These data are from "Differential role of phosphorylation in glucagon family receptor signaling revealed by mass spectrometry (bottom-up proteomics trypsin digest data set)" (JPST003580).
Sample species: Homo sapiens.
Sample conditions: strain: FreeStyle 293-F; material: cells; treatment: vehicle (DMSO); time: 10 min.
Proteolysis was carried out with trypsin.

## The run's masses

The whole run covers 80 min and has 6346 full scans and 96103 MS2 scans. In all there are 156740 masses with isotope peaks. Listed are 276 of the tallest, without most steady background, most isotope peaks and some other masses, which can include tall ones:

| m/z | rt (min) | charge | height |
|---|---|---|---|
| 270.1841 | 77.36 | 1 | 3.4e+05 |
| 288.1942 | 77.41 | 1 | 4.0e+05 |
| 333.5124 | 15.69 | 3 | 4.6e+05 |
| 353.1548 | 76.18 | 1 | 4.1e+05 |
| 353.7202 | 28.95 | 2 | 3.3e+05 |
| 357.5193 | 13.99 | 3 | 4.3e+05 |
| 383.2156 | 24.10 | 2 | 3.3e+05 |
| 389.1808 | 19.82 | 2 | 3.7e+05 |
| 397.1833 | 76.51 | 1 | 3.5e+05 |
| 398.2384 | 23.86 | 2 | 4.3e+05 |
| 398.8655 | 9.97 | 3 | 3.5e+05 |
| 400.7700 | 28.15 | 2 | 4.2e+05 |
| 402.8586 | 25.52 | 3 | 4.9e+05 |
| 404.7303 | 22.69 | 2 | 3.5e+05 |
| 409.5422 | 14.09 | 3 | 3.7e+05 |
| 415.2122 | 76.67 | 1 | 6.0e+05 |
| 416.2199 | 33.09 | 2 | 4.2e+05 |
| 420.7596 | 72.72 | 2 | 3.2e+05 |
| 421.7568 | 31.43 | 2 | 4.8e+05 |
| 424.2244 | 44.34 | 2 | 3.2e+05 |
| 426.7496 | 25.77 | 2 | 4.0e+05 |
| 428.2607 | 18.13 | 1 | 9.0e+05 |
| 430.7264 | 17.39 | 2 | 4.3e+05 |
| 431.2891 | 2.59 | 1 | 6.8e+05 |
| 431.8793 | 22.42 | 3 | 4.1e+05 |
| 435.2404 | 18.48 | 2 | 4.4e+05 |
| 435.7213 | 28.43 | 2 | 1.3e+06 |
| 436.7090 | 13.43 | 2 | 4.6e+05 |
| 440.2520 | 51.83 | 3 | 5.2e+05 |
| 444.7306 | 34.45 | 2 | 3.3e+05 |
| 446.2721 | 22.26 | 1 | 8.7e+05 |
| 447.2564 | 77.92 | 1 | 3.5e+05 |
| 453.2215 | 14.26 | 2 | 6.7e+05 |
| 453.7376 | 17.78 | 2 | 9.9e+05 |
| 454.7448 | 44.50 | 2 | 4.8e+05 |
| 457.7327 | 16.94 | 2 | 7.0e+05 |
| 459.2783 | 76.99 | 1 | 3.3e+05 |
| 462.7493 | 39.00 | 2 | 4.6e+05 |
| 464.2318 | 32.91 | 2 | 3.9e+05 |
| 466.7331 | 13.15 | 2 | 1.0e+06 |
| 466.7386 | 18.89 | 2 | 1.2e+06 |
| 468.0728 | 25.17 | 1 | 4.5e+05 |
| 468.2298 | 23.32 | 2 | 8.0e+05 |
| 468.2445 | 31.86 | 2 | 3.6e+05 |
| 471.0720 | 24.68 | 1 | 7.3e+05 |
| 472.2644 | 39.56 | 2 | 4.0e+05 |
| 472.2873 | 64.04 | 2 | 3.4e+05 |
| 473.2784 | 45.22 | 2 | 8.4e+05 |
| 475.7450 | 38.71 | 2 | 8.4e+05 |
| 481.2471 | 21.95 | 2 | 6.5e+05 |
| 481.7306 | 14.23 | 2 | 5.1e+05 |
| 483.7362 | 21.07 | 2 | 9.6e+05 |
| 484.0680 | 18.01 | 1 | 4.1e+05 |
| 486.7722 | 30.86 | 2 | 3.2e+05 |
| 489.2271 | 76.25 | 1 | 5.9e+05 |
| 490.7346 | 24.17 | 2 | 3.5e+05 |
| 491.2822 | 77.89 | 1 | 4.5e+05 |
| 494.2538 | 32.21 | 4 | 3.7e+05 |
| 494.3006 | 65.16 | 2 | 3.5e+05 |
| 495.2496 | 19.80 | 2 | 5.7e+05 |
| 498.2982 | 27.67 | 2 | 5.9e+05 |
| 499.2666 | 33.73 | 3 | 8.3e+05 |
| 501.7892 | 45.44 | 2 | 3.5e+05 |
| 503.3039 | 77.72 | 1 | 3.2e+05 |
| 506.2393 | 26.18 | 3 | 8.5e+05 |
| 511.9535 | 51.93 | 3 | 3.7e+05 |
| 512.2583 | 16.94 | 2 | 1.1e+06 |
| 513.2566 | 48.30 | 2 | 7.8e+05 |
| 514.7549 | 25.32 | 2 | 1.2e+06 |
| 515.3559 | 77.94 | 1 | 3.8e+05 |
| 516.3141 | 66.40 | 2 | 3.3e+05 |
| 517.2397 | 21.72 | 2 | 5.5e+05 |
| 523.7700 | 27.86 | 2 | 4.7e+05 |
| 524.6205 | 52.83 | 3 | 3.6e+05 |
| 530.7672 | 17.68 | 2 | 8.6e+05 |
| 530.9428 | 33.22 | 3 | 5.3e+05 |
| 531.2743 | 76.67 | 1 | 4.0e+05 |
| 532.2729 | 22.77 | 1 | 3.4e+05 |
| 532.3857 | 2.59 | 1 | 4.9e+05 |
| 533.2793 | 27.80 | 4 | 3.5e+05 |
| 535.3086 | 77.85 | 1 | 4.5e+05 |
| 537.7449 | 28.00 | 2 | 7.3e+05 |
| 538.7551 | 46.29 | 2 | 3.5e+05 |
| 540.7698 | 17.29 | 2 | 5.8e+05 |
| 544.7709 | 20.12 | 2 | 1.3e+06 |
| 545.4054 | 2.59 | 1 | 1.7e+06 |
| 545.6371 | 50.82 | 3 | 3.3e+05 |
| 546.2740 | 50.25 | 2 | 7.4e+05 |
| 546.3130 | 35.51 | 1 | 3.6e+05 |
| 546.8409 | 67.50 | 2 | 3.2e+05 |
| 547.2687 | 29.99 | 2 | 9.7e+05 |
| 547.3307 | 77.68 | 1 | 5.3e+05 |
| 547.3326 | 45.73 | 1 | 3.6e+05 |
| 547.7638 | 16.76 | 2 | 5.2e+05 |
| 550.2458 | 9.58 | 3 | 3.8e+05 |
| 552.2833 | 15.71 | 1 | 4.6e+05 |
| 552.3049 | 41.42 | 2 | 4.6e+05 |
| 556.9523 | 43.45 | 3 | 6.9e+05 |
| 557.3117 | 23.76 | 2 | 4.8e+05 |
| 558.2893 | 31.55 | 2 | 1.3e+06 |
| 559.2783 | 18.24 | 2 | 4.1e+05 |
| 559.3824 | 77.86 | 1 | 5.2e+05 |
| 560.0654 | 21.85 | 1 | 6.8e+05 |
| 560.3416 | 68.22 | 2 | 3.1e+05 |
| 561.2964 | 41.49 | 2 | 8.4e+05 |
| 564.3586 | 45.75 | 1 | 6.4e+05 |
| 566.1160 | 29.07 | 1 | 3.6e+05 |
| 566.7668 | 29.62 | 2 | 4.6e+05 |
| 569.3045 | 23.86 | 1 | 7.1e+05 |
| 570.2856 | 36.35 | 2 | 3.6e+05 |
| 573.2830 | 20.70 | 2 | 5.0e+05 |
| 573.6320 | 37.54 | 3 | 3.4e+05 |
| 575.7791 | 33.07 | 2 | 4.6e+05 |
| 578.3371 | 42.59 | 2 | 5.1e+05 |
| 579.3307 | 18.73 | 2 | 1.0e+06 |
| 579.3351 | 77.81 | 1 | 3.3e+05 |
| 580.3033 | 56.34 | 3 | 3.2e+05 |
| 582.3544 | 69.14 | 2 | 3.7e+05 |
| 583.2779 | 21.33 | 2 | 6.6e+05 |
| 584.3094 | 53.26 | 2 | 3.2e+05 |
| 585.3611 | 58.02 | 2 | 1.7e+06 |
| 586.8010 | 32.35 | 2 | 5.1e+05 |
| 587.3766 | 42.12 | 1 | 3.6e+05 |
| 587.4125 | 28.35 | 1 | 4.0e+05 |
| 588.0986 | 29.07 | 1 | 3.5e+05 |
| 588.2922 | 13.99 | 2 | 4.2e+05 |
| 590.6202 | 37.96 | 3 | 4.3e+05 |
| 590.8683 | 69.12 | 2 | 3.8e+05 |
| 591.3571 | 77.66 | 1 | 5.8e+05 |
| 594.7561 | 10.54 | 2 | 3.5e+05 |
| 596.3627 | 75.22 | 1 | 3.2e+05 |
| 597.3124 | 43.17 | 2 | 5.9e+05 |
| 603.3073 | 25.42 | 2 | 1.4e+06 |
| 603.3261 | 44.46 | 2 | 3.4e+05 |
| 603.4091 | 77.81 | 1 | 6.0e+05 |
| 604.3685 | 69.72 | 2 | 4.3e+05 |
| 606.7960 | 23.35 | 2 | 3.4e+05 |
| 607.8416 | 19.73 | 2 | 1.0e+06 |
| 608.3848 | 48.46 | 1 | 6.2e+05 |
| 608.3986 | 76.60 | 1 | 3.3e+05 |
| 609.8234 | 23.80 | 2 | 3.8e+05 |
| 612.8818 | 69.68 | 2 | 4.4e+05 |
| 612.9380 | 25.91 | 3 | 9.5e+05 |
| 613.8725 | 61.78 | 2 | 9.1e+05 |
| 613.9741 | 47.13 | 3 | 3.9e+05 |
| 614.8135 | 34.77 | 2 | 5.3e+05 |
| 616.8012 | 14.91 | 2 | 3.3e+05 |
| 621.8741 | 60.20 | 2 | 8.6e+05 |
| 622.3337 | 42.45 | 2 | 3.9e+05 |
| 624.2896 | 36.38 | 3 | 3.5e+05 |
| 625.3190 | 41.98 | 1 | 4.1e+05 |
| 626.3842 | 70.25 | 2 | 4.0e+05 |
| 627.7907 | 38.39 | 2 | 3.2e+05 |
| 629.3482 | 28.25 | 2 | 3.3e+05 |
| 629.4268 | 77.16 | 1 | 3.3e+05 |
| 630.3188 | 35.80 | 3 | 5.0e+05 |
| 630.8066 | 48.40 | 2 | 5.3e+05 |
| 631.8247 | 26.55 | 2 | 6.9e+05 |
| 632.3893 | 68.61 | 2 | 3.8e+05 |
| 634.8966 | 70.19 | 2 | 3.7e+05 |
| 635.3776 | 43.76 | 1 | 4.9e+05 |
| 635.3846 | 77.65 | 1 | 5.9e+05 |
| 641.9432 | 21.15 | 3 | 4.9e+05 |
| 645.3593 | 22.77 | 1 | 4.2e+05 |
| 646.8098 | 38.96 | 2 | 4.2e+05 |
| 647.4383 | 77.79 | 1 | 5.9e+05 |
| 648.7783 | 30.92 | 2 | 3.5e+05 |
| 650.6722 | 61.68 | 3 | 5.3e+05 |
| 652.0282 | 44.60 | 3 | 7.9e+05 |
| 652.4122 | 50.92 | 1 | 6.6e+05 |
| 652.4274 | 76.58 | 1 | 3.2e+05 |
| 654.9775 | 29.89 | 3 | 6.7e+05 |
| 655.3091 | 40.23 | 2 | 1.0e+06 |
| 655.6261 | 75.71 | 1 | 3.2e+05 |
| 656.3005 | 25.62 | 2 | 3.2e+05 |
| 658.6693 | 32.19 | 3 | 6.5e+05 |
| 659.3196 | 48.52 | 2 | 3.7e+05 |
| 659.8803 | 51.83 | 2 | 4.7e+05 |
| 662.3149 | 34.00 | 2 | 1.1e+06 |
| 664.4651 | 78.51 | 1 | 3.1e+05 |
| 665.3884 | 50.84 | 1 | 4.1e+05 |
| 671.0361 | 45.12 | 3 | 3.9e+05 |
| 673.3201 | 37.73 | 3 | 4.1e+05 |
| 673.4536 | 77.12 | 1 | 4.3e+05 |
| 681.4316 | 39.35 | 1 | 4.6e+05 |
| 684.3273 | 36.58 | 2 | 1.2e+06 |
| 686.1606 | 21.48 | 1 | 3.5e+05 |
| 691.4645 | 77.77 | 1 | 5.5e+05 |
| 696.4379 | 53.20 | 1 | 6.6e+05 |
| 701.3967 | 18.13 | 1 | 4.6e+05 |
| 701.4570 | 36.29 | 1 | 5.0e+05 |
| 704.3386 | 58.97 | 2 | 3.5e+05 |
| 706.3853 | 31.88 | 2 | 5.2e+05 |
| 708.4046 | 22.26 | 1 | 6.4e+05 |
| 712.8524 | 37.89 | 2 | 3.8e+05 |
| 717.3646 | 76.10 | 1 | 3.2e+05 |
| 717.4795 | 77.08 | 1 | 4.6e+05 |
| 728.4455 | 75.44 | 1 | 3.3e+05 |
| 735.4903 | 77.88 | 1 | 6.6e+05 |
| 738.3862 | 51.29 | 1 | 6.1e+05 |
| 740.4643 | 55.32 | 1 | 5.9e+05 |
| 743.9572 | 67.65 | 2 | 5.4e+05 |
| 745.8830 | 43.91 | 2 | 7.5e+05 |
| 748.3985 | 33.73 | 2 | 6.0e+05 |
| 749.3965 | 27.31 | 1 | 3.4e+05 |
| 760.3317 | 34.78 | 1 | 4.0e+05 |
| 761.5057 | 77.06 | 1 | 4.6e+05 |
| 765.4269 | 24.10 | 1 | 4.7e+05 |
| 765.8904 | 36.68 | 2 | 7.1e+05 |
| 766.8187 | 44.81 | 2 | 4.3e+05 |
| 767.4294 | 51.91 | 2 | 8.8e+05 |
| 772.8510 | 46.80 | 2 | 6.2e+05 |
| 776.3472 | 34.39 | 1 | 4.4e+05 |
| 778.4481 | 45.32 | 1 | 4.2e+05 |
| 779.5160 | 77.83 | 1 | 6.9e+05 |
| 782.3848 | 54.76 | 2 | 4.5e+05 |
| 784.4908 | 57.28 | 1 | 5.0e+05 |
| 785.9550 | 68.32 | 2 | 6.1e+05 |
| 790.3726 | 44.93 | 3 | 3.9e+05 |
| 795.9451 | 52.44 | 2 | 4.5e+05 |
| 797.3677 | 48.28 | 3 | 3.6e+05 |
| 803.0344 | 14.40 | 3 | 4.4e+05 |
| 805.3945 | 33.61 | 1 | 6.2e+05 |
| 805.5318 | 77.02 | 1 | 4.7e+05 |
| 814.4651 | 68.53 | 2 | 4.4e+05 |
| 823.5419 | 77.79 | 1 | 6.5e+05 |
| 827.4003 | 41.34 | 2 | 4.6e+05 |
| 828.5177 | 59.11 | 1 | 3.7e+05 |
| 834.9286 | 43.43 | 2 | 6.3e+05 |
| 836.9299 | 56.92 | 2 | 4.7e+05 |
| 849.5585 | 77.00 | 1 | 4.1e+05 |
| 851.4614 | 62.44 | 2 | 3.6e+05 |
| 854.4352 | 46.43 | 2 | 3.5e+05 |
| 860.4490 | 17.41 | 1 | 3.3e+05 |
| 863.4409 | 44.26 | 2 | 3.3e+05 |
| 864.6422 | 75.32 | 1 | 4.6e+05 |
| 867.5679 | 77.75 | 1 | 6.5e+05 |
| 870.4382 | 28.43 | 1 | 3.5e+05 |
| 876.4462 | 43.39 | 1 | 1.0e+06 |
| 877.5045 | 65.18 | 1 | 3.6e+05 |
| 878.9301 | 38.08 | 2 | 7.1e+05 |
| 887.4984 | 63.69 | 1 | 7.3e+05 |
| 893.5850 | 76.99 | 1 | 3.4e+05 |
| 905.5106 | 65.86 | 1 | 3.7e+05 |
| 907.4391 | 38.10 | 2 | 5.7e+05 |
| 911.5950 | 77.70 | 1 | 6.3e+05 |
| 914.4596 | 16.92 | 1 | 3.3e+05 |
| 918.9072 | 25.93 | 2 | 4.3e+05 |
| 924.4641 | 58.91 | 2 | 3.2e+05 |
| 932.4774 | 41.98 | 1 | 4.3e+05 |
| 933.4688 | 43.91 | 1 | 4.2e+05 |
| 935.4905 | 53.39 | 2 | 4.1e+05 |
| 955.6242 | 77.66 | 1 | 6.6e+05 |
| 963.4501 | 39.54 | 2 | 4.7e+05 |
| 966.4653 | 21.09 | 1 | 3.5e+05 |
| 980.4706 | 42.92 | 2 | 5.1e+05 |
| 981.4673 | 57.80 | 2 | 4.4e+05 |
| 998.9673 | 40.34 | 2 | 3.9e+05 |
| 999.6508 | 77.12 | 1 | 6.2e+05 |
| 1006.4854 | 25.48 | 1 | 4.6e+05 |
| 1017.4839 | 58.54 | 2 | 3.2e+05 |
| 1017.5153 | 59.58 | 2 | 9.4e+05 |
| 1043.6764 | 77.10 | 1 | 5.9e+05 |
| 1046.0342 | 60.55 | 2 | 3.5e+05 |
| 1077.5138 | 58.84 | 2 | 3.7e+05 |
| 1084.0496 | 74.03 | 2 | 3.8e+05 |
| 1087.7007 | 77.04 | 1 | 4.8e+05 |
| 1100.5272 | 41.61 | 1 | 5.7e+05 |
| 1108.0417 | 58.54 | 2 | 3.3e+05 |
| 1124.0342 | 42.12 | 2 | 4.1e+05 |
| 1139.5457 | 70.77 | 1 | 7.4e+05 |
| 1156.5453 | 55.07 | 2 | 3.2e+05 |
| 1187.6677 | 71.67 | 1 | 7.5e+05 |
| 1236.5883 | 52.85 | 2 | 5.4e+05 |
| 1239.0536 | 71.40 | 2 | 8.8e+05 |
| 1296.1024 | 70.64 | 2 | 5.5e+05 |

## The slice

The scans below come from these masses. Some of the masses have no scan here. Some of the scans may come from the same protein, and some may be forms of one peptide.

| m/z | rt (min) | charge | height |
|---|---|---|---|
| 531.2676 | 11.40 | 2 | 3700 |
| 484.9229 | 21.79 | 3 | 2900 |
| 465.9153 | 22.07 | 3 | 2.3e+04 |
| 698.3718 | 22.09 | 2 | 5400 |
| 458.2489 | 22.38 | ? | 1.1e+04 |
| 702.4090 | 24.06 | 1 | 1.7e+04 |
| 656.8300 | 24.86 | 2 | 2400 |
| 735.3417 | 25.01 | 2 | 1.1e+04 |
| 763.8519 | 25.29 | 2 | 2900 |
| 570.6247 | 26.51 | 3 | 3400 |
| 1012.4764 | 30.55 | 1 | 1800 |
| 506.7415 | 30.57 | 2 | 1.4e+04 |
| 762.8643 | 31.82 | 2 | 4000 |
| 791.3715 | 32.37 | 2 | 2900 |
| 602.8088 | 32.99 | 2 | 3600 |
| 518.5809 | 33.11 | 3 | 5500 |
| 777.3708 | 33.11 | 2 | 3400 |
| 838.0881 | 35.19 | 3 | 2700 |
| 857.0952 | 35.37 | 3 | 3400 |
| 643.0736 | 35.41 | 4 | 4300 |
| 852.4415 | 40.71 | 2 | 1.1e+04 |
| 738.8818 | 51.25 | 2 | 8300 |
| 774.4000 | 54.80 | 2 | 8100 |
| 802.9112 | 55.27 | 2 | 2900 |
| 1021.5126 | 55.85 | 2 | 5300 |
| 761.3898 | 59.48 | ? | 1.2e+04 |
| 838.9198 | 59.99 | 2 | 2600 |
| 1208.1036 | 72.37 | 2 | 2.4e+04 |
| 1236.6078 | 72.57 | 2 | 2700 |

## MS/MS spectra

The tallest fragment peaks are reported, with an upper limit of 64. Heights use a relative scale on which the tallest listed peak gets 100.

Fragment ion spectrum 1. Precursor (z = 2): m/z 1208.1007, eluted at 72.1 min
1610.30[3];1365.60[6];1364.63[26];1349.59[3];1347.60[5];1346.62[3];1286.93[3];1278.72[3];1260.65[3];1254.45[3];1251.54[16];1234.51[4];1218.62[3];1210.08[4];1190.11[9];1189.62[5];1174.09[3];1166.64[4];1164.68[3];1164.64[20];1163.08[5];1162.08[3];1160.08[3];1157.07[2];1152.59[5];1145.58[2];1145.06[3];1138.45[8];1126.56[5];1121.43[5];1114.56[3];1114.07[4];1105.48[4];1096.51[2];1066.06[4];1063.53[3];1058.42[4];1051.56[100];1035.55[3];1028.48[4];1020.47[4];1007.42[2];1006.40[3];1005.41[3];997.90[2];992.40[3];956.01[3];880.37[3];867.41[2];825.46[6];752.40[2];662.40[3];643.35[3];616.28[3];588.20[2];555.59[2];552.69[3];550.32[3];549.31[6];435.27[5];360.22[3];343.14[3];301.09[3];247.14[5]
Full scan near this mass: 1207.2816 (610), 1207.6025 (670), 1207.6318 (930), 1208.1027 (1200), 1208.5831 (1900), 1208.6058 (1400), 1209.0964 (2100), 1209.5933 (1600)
Explained peaks: b2 = 247.14; b3 = 360.22; y3 = 435.27; y4 = 549.31; y5 = 662.40; y6 = 825.46; b7 = 880.37; b8-NH3 = 992.40; y16²⁺ = 1028.48; y8 = 1051.56; b9-NH3 = 1121.43; b9 = 1138.45; y9 = 1164.64; b10-NH3 = 1234.51; b10 = 1251.54; b11-H2O = 1346.62; b11-NH3 = 1347.60; b11 = 1364.63
Suggested sequence: VFIMDNC(+57.02)EELIPEYLNFIR, 99%
From: Heat shock protein HSP 90-alpha (HSP90AA1, P07900)

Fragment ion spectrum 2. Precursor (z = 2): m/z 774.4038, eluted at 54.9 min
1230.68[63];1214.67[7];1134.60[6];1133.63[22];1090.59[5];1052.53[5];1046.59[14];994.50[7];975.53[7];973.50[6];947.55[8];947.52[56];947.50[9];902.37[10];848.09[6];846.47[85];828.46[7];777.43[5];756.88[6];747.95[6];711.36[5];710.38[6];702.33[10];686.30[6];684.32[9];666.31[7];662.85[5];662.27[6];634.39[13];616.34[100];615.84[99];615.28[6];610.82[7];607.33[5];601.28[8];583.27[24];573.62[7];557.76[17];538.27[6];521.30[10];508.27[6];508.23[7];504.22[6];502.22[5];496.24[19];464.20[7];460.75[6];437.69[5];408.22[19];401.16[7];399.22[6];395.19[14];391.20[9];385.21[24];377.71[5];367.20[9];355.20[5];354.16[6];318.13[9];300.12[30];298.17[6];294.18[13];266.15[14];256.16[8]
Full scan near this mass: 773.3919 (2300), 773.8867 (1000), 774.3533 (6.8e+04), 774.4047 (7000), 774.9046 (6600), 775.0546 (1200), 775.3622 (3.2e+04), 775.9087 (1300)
Explained peaks: y2 = 294.18; b3-H2O = 300.12; b3 = 318.13; int PSVT = 385.21; y3-NH3 = 391.20; y3 = 408.22; b5 = 502.22; y4 = 521.30; b6-H2O = 583.27; b6 = 601.28; y11-NH3²⁺ = 607.33; y11²⁺ = 615.84; y11²⁺ isotope = 616.34; y5 = 634.39; b7-H2O = 684.32; b7 = 702.33; y7-H2O = 828.46; y7 = 846.47; y8 = 947.52; y9 = 1046.59; y10 = 1133.63; y11 = 1230.68
Suggested sequence: STEPSVTPDLLNFK, 99%
From: Myosin phosphatase Rho-interacting protein (MPRIP, Q6WCQ1)

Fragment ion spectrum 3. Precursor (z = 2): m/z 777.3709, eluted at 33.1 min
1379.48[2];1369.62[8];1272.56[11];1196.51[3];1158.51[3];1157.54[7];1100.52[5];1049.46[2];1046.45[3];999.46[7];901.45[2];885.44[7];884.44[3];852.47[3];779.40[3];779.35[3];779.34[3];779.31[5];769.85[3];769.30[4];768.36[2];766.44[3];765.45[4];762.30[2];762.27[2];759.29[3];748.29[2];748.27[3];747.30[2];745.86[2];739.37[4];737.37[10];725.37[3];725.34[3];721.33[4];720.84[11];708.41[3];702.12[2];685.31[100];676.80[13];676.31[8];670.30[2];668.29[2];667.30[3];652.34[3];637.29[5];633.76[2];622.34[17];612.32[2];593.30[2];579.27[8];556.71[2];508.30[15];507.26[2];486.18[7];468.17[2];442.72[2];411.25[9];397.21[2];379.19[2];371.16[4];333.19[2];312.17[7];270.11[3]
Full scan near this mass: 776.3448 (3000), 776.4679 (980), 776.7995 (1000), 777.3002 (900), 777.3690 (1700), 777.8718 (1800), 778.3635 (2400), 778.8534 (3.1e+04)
Explained peaks: int PDG = 270.11; y2 = 312.17; int PDGT = 371.16; b4-H2O = 379.19; b4 = 397.21; y3 = 411.25; y7²⁺ = 442.72; int PDGTD = 486.18; y4 = 508.30; y10²⁺ = 579.27; y5 = 622.34; b7 = 670.30; y12-H2O²⁺ = 676.31; y12-NH3²⁺ = 676.80; y12²⁺ = 685.31; y13²⁺ = 720.84; y6 = 737.37; parent-H2O²⁺ = 768.36; y7 = 884.44; y8 = 999.46; b10 = 1046.45; y9 = 1100.52; y10 = 1157.54; y11 = 1272.56; y12 = 1369.62
Suggested sequence: LAPDGTDFDNPVHR, 99%
From: Myosin phosphatase Rho-interacting protein (MPRIP, Q6WCQ1)

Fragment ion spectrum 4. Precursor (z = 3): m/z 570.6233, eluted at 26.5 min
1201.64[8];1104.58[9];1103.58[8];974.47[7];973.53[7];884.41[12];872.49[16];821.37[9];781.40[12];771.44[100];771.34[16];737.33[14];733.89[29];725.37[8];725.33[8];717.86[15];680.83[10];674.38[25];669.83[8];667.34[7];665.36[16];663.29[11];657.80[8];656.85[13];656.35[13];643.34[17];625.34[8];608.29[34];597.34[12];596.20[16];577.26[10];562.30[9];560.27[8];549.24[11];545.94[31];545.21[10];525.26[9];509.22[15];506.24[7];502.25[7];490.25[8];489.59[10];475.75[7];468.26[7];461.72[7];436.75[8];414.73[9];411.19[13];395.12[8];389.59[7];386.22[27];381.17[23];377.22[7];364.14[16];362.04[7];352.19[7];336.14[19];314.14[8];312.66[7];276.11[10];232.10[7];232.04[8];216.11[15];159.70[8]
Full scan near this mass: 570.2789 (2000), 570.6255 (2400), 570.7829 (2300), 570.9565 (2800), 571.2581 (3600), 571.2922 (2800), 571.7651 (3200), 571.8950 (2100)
Explained peaks: a1 = 216.11; y6-H2O²⁺ = 377.22; b2 = 381.17; y6²⁺ = 386.22; b6-NH3²⁺ = 411.19; y7²⁺ = 436.75; y12³⁺ = 489.59; b3 = 509.22; b4 = 608.29; y11-H2O²⁺ = 656.35; y11-NH3²⁺ = 656.85; y11²⁺ = 665.36; y5 = 674.38; b11²⁺ = 717.86; y12-NH3²⁺ = 725.37; y12²⁺ = 733.89; b5 = 737.33; y6 = 771.44; b6-NH3 = 821.37; y7 = 872.49; y8 = 973.53; y10 = 1201.64
Suggested sequence: (+57.02)-WHQVETTPLREEK, 85%
From: Myosin phosphatase Rho-interacting protein (MPRIP, Q6WCQ1)

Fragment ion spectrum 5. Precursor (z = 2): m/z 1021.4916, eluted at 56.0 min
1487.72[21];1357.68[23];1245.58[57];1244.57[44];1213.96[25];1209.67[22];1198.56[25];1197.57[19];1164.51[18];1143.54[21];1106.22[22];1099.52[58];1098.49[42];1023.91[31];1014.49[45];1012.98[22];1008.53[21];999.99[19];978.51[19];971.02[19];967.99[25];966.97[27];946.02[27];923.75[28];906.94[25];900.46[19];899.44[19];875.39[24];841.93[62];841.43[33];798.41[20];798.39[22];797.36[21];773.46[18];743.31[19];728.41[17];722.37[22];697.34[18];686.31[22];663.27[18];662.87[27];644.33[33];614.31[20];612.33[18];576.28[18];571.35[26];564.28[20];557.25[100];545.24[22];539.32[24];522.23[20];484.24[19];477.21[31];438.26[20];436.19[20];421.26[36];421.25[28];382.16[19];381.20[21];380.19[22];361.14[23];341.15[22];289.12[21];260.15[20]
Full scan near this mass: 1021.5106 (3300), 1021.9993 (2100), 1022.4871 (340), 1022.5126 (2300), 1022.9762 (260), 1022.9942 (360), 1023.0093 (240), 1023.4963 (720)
Explained peaks: b3 = 361.14; y3 = 421.26; b5 = 557.25; b7 = 798.39; y14²⁺ = 841.43; y14²⁺ isotope = 841.93; b8 = 899.44; parent-NH3²⁺ = 1012.98; y8 = 1014.49; b10 = 1099.52; y9 = 1143.54; y10 = 1244.57; y10 isotope = 1245.58; y11 = 1357.68
Suggested sequence: (+57.02)-SSEPVQLTEAETEYFVR, 65%
From: Coatomer subunit gamma-2 (COPG2, Q9UBF2), if the peptide is right

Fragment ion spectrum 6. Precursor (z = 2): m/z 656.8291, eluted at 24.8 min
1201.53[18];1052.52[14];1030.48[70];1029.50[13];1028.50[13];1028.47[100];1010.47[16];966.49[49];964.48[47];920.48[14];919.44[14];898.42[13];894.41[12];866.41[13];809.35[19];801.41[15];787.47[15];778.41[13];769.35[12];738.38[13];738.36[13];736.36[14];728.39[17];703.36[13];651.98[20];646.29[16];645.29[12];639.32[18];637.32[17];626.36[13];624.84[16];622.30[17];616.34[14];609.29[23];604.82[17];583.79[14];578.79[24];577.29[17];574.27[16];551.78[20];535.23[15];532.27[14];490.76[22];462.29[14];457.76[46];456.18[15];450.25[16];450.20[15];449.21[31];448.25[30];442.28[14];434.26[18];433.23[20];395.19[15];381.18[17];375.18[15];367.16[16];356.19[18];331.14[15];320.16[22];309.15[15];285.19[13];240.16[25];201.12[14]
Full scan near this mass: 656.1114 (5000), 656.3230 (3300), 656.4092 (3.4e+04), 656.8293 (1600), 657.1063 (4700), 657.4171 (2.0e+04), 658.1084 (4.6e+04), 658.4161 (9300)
Explained peaks: b2 = 285.19; y3-H2O = 375.18; b6-H2O²⁺ = 395.19; y4-CH4SO = 442.28; b3 = 448.25; b4 = 577.29; y9²⁺ = 578.79; parent-CH4SO²⁺ = 624.84; y6 = 736.36; y7-CH4SO = 801.41; b7 = 920.48; y8-H2O = 1010.47; y8 = 1028.47
Suggested sequence: (+57.02)-VKYETELAM(+15.99)R, 85%
From: Keratin, type I cytoskeletal 18 (KRT18, P05783) (or a close relative)

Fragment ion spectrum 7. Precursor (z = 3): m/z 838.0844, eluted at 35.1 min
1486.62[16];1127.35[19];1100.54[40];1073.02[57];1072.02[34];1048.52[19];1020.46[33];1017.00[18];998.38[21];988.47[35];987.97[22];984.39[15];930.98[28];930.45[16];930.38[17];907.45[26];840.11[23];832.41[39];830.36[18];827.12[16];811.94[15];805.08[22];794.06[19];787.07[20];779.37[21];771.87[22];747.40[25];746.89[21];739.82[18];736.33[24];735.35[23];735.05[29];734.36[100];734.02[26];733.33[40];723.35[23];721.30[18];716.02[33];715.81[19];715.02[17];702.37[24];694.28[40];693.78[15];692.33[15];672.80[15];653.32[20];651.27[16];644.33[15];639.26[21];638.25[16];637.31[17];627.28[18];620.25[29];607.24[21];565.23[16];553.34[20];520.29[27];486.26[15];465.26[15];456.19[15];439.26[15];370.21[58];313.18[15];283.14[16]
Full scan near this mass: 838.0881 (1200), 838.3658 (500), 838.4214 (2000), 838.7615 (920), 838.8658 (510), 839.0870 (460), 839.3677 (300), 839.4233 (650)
Explained peaks: b4 = 313.18; b5 = 370.21; b7-H2O = 520.29; int PADTHE = 651.27; b8 = 653.32; y13²⁺ = 746.89; y13²⁺ isotope = 747.40; parent-NH3³⁺ = 832.41; y16²⁺ = 930.45; y17²⁺ = 987.97; y17²⁺ isotope = 988.47; b11 = 1020.46; b21²⁺ = 1048.52; y19²⁺ = 1072.02; y20²⁺ = 1100.54
Suggested sequence: VGGVGPADTHEPLRPEAEPGELER, 90%
From: Myosin phosphatase Rho-interacting protein (MPRIP, Q6WCQ1)

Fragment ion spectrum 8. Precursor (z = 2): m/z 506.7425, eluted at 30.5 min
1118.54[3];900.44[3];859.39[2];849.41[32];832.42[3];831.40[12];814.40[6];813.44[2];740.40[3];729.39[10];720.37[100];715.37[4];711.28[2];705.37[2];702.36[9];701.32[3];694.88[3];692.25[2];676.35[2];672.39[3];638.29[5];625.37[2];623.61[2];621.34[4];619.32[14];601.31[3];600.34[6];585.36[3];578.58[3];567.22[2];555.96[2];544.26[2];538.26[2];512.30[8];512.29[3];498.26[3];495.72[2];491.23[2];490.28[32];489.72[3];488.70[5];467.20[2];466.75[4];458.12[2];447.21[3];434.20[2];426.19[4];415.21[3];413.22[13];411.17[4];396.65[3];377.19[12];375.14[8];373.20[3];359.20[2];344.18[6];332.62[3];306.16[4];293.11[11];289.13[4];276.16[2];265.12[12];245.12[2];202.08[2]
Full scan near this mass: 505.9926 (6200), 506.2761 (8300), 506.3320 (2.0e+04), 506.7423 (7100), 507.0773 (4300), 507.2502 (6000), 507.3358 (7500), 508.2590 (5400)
Explained peaks: a2 = 265.12; y2-NH3 = 289.13; b2 = 293.11; y2 = 306.16; int TEL = 344.18; y3 = 377.19; y4 = 490.28; y5-H2O = 601.31; y5 = 619.32; y6-H2O = 702.36; y6 = 720.37; y7-H2O = 831.40; y7 = 849.41
Suggested sequence: YETELAMR, 99%
From: Keratin, type I cytoskeletal 18 (KRT18, P05783) (or a close relative)

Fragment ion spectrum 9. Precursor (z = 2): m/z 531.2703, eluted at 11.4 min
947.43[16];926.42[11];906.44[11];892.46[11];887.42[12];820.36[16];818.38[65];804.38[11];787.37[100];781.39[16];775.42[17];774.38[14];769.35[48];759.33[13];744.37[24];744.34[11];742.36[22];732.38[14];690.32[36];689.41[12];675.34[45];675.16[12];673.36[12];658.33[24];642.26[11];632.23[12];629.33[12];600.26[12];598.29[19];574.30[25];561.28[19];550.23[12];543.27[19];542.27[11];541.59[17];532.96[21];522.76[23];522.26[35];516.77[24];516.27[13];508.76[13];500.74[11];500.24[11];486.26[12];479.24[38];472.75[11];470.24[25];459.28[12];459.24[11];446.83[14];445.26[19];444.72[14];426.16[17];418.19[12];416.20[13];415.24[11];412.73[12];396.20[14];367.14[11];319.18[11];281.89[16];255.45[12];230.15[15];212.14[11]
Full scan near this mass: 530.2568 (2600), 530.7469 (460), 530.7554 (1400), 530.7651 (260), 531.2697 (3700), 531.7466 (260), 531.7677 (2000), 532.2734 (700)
Explained peaks: a2 = 230.15; y3 = 445.26; y7²⁺ = 459.24; parent-H2O²⁺ = 522.26; parent-NH3²⁺ = 522.76; y4 = 574.30; y5-NH3 = 658.33; y5 = 675.34; y6-NH3 = 787.37; y6 = 804.38; b7 = 887.42
Suggested sequence: (+57.02)-SLETENRR, 85%
From: Keratin, type I cytoskeletal 18 (KRT18, P05783) (or a close relative)

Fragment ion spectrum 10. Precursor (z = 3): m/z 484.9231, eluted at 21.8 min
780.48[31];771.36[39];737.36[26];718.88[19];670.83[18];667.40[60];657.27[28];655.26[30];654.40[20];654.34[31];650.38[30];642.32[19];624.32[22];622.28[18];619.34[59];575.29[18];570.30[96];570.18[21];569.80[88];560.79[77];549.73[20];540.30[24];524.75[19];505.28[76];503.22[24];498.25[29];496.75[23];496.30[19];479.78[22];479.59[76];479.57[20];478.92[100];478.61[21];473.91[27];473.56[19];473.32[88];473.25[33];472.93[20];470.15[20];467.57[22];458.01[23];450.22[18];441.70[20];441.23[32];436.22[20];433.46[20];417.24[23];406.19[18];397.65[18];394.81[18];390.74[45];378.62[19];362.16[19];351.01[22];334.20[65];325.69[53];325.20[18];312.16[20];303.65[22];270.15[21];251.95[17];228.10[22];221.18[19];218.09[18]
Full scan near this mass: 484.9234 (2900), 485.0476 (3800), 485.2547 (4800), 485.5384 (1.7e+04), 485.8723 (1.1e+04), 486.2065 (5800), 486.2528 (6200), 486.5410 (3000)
Explained peaks: y5-NH3²⁺ = 325.69; y5²⁺ = 334.20; y6²⁺ = 390.74; y4 = 473.32; parent-H2O³⁺ = 478.92; y8²⁺ = 505.28; y9-H2O²⁺ = 560.79; y9²⁺ = 569.80; y9²⁺ isotope = 570.30; y10²⁺ = 619.34; y5-NH3 = 650.38; y11-NH3²⁺ = 654.34; b6-H2O = 655.26; y5 = 667.40; y6 = 780.48
Suggested sequence: QSVENDIH(+57.02)GLRK, 75%
From: Keratin, type I cytoskeletal 18 (KRT18, P05783) (or a close relative), if the peptide is right

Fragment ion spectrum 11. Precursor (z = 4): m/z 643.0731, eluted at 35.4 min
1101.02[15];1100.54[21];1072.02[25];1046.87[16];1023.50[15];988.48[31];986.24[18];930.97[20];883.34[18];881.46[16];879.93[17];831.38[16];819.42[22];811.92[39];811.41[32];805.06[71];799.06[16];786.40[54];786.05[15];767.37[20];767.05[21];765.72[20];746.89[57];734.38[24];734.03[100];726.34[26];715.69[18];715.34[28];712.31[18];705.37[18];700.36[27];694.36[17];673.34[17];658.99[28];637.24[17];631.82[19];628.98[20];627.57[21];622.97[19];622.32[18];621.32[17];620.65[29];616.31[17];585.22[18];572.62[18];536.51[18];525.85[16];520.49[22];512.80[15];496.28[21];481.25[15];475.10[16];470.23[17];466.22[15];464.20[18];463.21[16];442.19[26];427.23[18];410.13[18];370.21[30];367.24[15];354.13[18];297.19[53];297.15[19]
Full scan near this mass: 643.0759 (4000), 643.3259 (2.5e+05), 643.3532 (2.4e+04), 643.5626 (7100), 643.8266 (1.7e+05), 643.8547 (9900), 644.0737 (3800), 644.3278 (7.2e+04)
Against scan 7, the neutral mass is about 57.03 Da heavier. The peaks in common include scan 7's y13²⁺, y19²⁺ and y20²⁺. Moved by the same mass: that scan's b4 to 370.21.
Explained peaks: int PLR = 367.24; b4 = 370.21; b5 = 427.23; y16³⁺ = 620.65; y17³⁺ = 658.99; y6 = 700.36; y20³⁺ = 734.03; y13²⁺ = 746.89; y21³⁺ = 767.05; y22³⁺ = 786.05; b23³⁺ = 799.06; y23³⁺ = 805.06; y14²⁺ = 811.41; y14²⁺ isotope = 811.92; y15²⁺ = 879.93; y18²⁺ = 1023.50; y19²⁺ = 1072.02; y20²⁺ = 1100.54
Suggested sequence: (+57.02)-VGGVGPADTHEPLRPEAEPGELER, 70%
From: Myosin phosphatase Rho-interacting protein (MPRIP, Q6WCQ1), if the peptide is right

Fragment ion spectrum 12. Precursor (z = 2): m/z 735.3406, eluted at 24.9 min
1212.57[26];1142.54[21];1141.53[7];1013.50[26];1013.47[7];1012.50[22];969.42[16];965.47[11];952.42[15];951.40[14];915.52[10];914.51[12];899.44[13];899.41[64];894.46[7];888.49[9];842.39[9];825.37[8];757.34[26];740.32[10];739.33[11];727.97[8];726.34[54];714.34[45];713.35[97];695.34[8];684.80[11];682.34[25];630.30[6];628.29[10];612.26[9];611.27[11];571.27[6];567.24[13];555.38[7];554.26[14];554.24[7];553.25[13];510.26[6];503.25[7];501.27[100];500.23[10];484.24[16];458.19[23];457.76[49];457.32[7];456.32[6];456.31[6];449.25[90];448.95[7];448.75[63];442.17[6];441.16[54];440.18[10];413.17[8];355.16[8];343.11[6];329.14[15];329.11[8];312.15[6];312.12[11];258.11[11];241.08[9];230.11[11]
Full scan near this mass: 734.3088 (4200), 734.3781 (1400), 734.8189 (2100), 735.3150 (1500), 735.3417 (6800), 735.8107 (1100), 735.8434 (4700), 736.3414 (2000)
Explained peaks: a2 = 230.11; b2-NH3 = 241.08; b2 = 258.11; b3-NH3 = 312.12; b3 = 329.14; int PEQ = 355.16; b4-H2O = 440.18; b4-NH3 = 441.16; b4 = 458.19; y4-NH3 = 484.24; y4 = 501.27; b5-H2O = 553.25; b5-NH3 = 554.24; int PDPEQ = 567.24; b5 = 571.27; b6-NH3 = 611.27; b6 = 628.29; y6-H2O = 695.34; y6 = 713.35; parent-H2O²⁺ = 726.34; b7-H2O = 739.33; b7-NH3 = 740.32; b7 = 757.34; y7-NH3 = 825.37; y7 = 842.39; y8 = 899.41; b9-H2O = 951.40; b9 = 969.42; y9 = 1012.50; y9 isotope = 1013.50; y10 = 1141.53; y11 = 1212.57
Suggested sequence: QEAELGEPDPEQK, 99%
From: Myosin phosphatase Rho-interacting protein (MPRIP, Q6WCQ1)

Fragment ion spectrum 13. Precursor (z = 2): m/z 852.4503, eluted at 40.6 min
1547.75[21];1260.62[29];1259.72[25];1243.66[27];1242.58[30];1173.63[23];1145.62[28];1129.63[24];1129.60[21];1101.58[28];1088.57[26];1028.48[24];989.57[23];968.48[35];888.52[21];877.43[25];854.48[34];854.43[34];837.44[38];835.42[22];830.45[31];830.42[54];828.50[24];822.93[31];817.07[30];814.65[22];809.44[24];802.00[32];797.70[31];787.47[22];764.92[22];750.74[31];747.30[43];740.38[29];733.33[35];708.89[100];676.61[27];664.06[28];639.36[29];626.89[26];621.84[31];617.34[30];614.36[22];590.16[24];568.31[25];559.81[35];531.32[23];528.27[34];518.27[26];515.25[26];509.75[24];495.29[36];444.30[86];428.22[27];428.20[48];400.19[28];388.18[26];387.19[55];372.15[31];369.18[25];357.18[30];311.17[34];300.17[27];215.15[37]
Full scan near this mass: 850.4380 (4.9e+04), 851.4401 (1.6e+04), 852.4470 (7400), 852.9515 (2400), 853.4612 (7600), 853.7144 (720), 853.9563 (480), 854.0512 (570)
Explained peaks: b4-H2O = 369.18; b4 = 387.19; y3 = 444.30; y8²⁺ = 495.29; b6 = 515.25; y9²⁺ = 559.81; y11-H2O²⁺ = 621.84; y13²⁺ = 708.89; y6 = 787.47; y7 = 888.52; y8 = 989.57; y9-NH3 = 1101.58; b13-H2O = 1242.58; y11-NH3 = 1243.66
Suggested sequence: SAEVGAAETTLTELRR, 99%
From: Keratin, type I cytoskeletal 18 (KRT18, P05783) (or a close relative)

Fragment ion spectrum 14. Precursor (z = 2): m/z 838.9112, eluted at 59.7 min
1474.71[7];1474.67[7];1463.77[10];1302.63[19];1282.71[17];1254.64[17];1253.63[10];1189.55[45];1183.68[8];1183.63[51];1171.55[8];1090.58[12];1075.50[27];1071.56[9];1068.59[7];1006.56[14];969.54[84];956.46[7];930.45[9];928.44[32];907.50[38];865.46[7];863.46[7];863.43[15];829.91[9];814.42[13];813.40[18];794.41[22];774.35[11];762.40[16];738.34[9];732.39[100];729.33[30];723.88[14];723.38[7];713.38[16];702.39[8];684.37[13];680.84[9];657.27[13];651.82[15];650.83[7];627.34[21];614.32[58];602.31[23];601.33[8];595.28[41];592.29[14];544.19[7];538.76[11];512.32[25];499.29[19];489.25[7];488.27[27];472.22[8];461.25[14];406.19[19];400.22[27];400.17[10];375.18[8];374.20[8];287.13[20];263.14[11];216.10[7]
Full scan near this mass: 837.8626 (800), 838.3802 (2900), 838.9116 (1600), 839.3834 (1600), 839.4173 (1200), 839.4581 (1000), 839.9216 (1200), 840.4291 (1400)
Explained peaks: y4 = 375.18; y5 = 488.27; b4 = 512.32; b10²⁺ = 595.28; y6 = 602.31; b5 = 627.34; b11²⁺ = 651.82; b6 = 684.37; b13-NH3²⁺ = 729.33; b7 = 813.40; parent-H2O²⁺ = 829.91; b8 = 928.44; b9 = 1075.50; b10-H2O = 1171.55; b10 = 1189.55; b11 = 1302.63; b13 = 1474.67
Suggested sequence: RLLEDGEDFNLGDAL, 99%
From: Keratin, type I cytoskeletal 18 (KRT18, P05783) (or a close relative)

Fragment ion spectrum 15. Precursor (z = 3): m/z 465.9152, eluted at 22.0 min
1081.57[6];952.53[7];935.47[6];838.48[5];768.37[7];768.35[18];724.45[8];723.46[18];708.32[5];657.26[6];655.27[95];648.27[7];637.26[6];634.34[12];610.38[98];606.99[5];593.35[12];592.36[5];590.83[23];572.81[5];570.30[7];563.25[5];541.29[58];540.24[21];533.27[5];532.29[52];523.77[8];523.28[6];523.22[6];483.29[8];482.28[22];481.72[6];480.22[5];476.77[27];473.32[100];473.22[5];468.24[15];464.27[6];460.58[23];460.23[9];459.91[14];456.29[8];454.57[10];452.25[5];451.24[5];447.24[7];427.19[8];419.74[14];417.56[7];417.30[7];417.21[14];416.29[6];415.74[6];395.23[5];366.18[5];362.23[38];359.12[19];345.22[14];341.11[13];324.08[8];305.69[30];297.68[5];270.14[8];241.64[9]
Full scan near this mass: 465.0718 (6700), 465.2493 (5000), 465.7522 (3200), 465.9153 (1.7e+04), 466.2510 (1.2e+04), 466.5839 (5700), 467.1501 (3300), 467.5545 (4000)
Explained peaks: y5²⁺ = 305.69; int END-H2O = 341.11; int END = 359.12; y6²⁺ = 362.23; int DIH = 366.18; y3 = 416.29; y7²⁺ = 419.74; y4-NH3 = 456.29; parent-H2O³⁺ = 459.91; int HGLR = 464.27; y4 = 473.32; y8²⁺ = 476.77; b9-H2O²⁺ = 481.72; y9-H2O²⁺ = 532.29; b5-H2O = 540.24; y9²⁺ = 541.29; y10²⁺ = 590.83; y5-NH3 = 593.35; y5 = 610.38; y11²⁺ = 634.34; b6-H2O = 655.27; y6 = 723.46; b7-H2O = 768.35; y7 = 838.48; y8 = 952.53; y9 = 1081.57
Suggested sequence: QSVENDIHGLRK, 99%
From: Keratin, type I cytoskeletal 18 (KRT18, P05783) (or a close relative)

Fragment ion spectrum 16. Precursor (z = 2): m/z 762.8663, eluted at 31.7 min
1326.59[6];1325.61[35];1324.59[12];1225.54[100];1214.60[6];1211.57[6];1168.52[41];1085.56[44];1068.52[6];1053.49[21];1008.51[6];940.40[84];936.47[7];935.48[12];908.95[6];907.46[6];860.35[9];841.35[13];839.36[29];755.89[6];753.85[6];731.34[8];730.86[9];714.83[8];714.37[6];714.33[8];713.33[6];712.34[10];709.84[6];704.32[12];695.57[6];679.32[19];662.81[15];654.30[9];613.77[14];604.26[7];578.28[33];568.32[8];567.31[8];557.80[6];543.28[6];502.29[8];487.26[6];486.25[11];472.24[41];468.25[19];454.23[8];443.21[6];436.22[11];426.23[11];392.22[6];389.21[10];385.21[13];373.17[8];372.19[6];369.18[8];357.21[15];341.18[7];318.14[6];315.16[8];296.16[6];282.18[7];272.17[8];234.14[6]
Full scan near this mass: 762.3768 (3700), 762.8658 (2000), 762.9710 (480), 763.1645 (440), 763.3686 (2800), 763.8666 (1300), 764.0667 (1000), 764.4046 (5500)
Explained peaks: y2 = 234.14; b3-H2O = 282.18; b4 = 357.21; y4 = 392.22; b5-H2O = 454.23; b5 = 472.24; b6-H2O = 567.31; y6 = 578.28; y12-H2O²⁺ = 604.26; y13-NH3²⁺ = 654.30; y13²⁺ = 662.81; y7 = 679.32; y14-H2O²⁺ = 704.32; y14²⁺ = 713.33; parent-H2O²⁺ = 753.85; y8 = 839.36; y9 = 940.40; y10 = 1053.49; y11 = 1168.52; y12 = 1225.54; y13 = 1324.59
Suggested sequence: VTVGDITC(+57.02)TGEGTSK, 99%
From: Interferon-inducible double-stranded RNA-dependent protein kinase activator A (PRKRA, O75569)

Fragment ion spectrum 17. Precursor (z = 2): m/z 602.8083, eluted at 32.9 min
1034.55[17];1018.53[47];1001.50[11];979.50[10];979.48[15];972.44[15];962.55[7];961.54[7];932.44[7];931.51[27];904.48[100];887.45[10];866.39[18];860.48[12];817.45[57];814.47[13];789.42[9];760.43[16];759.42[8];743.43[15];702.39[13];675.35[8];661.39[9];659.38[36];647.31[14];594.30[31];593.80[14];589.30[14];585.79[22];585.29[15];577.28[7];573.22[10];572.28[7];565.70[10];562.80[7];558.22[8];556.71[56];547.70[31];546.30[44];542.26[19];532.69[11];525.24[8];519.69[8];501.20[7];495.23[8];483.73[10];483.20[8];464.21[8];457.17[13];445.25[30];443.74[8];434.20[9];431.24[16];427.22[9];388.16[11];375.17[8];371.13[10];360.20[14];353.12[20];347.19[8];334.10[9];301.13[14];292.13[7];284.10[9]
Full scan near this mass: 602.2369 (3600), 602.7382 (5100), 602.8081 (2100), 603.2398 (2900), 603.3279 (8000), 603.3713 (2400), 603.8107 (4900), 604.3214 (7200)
Explained peaks: b2 = 301.13; b3-NH3 = 371.13; b3 = 388.16; y9-H2O²⁺ = 443.74; y4 = 445.25; y5 = 546.30; parent-H2O²⁺ = 593.80; parent-NH3²⁺ = 594.30; y6 = 659.38; y7 = 760.43; y8 = 817.45; y9-NH3 = 887.45; y9 = 904.48; y10-NH3 = 1001.50; y10 = 1018.53
Suggested sequence: WNSGTLTNGVR, 99%

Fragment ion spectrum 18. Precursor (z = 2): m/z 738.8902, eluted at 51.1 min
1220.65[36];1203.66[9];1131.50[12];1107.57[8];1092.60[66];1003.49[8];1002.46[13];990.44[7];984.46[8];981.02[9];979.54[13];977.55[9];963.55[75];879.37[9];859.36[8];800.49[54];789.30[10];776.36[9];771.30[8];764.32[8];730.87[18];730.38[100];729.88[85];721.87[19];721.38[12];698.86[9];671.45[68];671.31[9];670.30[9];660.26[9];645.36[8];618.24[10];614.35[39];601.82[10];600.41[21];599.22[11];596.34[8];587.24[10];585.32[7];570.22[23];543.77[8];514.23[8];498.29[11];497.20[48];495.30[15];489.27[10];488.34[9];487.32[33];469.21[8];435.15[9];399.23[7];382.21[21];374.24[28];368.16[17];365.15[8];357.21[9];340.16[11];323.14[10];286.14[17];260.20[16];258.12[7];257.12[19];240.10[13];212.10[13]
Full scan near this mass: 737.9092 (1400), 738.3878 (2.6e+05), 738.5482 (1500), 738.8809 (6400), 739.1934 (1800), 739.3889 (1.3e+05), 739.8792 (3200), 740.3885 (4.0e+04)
Explained peaks: b2-NH3 = 240.10; b2 = 257.12; y2 = 260.20; y3-NH3 = 357.21; b3-NH3 = 368.16; y3 = 374.24; y4 = 487.32; b4-NH3 = 497.20; b4 = 514.23; y5 = 600.41; y10-H2O²⁺ = 601.82; b5-NH3 = 660.26; y6 = 671.45; parent-H2O²⁺ = 729.88; parent-NH3²⁺ = 730.38; b6-NH3 = 789.30; y7 = 800.49; b7-H2O = 859.36; y8 = 963.55; b8 = 990.44; y9 = 1092.60; y10 = 1220.65
Suggested sequence: (+57.02)-QAQEYEALLNIK, 25%
From: Keratin, type I cytoskeletal 18 (KRT18, P05783) (or a close relative), if the peptide is right

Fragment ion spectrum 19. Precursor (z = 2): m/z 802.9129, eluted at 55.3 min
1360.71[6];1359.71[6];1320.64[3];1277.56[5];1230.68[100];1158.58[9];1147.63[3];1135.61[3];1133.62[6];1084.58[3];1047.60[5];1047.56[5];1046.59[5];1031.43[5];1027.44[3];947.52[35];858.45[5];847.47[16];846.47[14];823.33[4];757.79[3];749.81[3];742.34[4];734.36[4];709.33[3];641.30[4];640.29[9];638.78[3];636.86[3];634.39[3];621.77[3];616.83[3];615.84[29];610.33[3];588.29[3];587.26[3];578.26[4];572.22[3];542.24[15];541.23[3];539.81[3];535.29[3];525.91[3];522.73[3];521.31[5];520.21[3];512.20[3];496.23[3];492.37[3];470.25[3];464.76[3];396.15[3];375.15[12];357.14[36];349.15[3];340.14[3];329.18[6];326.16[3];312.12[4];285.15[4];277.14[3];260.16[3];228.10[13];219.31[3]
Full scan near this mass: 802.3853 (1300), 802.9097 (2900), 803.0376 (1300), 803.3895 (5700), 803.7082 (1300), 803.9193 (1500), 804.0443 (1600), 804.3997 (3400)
Relative to scan 2, the neutral mass is about 57.02 Da heavier. The peaks in common include that scan's y4, y5, y7, y8, y9, y10, y11 and y11²⁺. Moved by the same mass: that scan's b3 to 375.15.
Explained peaks: b2-H2O = 228.10; b3-H2O = 357.14; b3 = 375.15; y4 = 521.31; b5-H2O = 541.23; y11²⁺ = 615.84; y5 = 634.39; b6-H2O = 640.29; y7 = 846.47; y8 = 947.52; y9 = 1046.59; y9 isotope = 1047.60; y10 = 1133.62; y11 = 1230.68; y12 = 1359.71; y12 isotope = 1360.71
Suggested sequence: (+57.02)-STEPSVTPDLLNFK, 75%
From: Myosin phosphatase Rho-interacting protein (MPRIP, Q6WCQ1), if the peptide is right

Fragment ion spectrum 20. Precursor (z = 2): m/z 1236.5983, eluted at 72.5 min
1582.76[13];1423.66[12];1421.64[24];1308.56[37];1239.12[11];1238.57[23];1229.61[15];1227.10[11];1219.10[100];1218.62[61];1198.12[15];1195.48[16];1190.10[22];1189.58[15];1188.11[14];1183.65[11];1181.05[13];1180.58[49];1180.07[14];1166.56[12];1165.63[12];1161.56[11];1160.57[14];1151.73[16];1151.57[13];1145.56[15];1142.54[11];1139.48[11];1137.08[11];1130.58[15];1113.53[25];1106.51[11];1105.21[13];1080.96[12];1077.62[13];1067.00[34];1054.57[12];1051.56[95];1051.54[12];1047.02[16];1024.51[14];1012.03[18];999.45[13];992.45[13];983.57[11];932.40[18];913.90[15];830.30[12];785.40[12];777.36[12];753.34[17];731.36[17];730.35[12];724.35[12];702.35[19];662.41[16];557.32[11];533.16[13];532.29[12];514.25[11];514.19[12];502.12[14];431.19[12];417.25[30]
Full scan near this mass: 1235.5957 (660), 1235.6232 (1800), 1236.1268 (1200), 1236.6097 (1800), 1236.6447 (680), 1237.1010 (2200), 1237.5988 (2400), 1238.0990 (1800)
Explained peaks: b3 = 417.25; y4-NH3 = 532.29; int NC(+57.02)EE = 533.16; y5 = 662.41; b6 = 777.36; y8 = 1051.56; b9 = 1195.48; b10 = 1308.56; b11 = 1421.64
Suggested sequence: (+57.02)-VFIMDNC(+57.02)EELIPEYLNFIR, 40%
From: Heat shock protein HSP 90-alpha (HSP90AA1, P07900), if the peptide is right

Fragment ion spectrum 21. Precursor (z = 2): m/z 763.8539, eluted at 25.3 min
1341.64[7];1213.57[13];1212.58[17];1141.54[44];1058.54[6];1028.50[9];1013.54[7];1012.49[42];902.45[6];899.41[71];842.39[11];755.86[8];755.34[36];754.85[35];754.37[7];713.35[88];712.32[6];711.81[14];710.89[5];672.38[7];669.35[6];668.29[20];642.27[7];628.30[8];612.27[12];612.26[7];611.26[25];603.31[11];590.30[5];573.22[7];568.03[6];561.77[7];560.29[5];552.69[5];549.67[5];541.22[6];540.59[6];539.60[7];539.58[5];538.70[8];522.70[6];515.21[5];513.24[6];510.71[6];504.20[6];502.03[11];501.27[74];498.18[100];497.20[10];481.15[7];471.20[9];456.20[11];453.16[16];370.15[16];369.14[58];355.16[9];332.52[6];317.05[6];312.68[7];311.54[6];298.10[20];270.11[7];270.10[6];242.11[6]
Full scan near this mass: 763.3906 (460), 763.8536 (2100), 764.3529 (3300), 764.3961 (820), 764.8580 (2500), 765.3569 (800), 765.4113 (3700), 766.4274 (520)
Relative to scan 12, the neutral mass is about 57.03 Da heavier. Shared peaks include that scan's y4, y6, y7, y8, y9, y10 and y11. Shifted by that mass: scan 12's b4 to 515.21, b5 to 628.30.
Explained peaks: b2-NH3 = 298.10; b3-NH3 = 369.14; b4-H2O = 497.20; b4-NH3 = 498.18; y4 = 501.27; b4 = 515.21; b5-NH3 = 611.26; b5 = 628.30; b6-NH3 = 668.29; y6 = 713.35; parent-H2O²⁺ = 754.85; parent-NH3²⁺ = 755.34; y7 = 842.39; y8 = 899.41; y9 = 1012.49; y10 = 1141.54; y11 = 1212.58
Suggested sequence: QE(+57.02)AELGEPDPEQK, 55%
From: Myosin phosphatase Rho-interacting protein (MPRIP, Q6WCQ1), if the peptide is right

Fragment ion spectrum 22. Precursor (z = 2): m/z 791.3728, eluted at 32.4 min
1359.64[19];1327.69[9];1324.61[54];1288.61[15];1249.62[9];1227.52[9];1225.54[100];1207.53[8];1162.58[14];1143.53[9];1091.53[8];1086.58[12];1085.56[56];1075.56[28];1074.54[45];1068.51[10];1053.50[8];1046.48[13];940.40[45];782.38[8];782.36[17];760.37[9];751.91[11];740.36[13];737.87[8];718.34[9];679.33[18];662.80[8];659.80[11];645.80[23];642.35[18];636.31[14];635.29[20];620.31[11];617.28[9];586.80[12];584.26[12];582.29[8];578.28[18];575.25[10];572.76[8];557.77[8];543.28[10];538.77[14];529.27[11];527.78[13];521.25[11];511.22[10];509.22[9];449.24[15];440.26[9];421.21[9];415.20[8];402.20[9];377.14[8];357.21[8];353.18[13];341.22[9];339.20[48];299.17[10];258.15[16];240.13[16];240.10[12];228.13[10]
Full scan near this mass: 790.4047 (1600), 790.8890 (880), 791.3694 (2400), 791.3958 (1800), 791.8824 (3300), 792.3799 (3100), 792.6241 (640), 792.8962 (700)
Relative to scan 16, this peptide measures about 57.01 Da heavier. Recurring here: that scan's y6, y7, y9, y10, y12, y13 and y13²⁺. Shifted by that mass: scan 16's b5 to 529.27.
Explained peaks: b2-H2O = 240.13; b2 = 258.15; b3-H2O = 339.20; b3 = 357.21; y5 = 521.25; b5 = 529.27; y6 = 578.28; b6 = 642.35; y13²⁺ = 662.80; y7 = 679.33; parent-H2O²⁺ = 782.36; y9 = 940.40; y10 = 1053.50; y12-H2O = 1207.53; y12 = 1225.54; y13 = 1324.61
Suggested sequence: (+57.02)-VTVGDITC(+57.02)TGEGTSK, 70%
From: Interferon-inducible double-stranded RNA-dependent protein kinase activator A (PRKRA, O75569), if the peptide is right

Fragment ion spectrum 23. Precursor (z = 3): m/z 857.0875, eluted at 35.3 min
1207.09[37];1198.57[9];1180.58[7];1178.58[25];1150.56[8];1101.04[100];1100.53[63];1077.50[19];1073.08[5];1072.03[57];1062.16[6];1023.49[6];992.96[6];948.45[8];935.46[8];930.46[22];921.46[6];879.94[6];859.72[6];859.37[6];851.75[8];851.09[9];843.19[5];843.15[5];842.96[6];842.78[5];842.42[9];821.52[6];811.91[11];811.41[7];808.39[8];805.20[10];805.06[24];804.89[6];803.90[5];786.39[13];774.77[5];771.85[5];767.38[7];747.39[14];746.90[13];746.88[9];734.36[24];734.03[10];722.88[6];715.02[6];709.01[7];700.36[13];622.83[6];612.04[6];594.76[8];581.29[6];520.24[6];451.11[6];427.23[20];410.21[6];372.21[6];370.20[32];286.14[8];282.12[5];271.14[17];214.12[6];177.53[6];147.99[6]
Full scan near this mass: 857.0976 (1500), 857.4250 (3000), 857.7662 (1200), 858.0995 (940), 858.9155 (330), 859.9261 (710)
Explained peaks: b2 = 214.12; b3 = 271.14; b4 = 370.20; b5 = 427.23; y6 = 700.36; y13²⁺ = 746.90; y23³⁺ = 805.06; b9 = 811.41; parent-H2O³⁺ = 851.09; y15²⁺ = 879.94; y16-H2O²⁺ = 921.46; y16²⁺ = 930.46; b18²⁺ = 935.46; b10 = 948.45; y18²⁺ = 1023.49; y19²⁺ = 1072.03; b11 = 1077.50; y20²⁺ = 1100.53; y20²⁺ isotope = 1101.04; y22²⁺ = 1178.58; y23-NH3²⁺ = 1198.57; y23²⁺ = 1207.09
Suggested sequence: (+57.02)-VGGVGPADTHEPLRPEAEPGELER, 35%
From: Myosin phosphatase Rho-interacting protein (MPRIP, Q6WCQ1), if the peptide is right

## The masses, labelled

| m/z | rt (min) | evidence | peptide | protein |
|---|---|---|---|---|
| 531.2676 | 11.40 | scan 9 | (+57.02)-SLETENRR | KRT18 (or a close relative) |
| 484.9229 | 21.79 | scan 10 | QSVENDIH(+57.02)GLRK (uncertain) | KRT18 (or a close relative), if the peptide is right |
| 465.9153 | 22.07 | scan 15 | QSVENDIHGLRK | KRT18 (or a close relative) |
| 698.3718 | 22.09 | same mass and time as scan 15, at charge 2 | QSVENDIHGLRK | KRT18 (or a close relative) |
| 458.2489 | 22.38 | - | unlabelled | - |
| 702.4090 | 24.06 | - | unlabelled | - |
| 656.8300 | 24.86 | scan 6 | (+57.02)-VKYETELAM(+15.99)R | KRT18 (or a close relative) |
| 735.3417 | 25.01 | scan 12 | QEAELGEPDPEQK | MPRIP |
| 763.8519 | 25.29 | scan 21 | QE(+57.02)AELGEPDPEQK (uncertain) | MPRIP, if the peptide is right |
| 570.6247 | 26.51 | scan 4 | (+57.02)-WHQVETTPLREEK | MPRIP |
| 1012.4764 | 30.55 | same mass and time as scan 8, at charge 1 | YETELAMR | KRT18 (or a close relative) |
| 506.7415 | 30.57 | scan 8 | YETELAMR | KRT18 (or a close relative) |
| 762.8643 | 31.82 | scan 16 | VTVGDITC(+57.02)TGEGTSK | PRKRA |
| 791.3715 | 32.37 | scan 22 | (+57.02)-VTVGDITC(+57.02)TGEGTSK (uncertain) | PRKRA, if the peptide is right |
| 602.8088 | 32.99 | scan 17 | WNSGTLTNGVR | - |
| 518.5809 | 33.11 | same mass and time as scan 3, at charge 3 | LAPDGTDFDNPVHR | MPRIP |
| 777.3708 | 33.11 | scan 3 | LAPDGTDFDNPVHR | MPRIP |
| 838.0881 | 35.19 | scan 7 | VGGVGPADTHEPLRPEAEPGELER | MPRIP |
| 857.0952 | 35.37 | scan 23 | (+57.02)-VGGVGPADTHEPLRPEAEPGELER (only a guess) | MPRIP, if the peptide is right |
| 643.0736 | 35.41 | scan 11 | (+57.02)-VGGVGPADTHEPLRPEAEPGELER (uncertain) | MPRIP, if the peptide is right |
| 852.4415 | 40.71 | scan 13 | SAEVGAAETTLTELRR | KRT18 (or a close relative) |
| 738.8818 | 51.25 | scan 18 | (+57.02)-QAQEYEALLNIK (only a guess) | KRT18 (or a close relative), if the peptide is right |
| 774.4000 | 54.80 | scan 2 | STEPSVTPDLLNFK | MPRIP |
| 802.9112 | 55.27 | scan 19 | (+57.02)-STEPSVTPDLLNFK (uncertain) | MPRIP, if the peptide is right |
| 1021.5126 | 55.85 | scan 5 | (+57.02)-SSEPVQLTEAETEYFVR (uncertain) | COPG2, if the peptide is right |
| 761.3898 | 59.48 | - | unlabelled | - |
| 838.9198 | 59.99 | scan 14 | RLLEDGEDFNLGDAL | KRT18 (or a close relative) |
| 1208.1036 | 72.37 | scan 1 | VFIMDNC(+57.02)EELIPEYLNFIR | HSP90AA1 |
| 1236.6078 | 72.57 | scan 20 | (+57.02)-VFIMDNC(+57.02)EELIPEYLNFIR (only a guess) | HSP90AA1, if the peptide is right |

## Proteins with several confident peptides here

- Scans 2, 3, 4, 7 and 12: 5 peptides of Myosin phosphatase Rho-interacting protein (MPRIP, Q6WCQ1). These scans cover residues 52-65, 377-390, 515-527, 560-583 and 640-652 of its 1025 residues. Scans 11, 19, 21 and 23 may belong here too.
- Scans 6, 8, 9, 13, 14 and 15: 6 peptides of Keratin, type I cytoskeletal 18 (KRT18, P05783). These scans cover residues 100-107, 166-187, 286-301 and 382-396 of its 430 residues. Scans 10 and 18 may belong here too.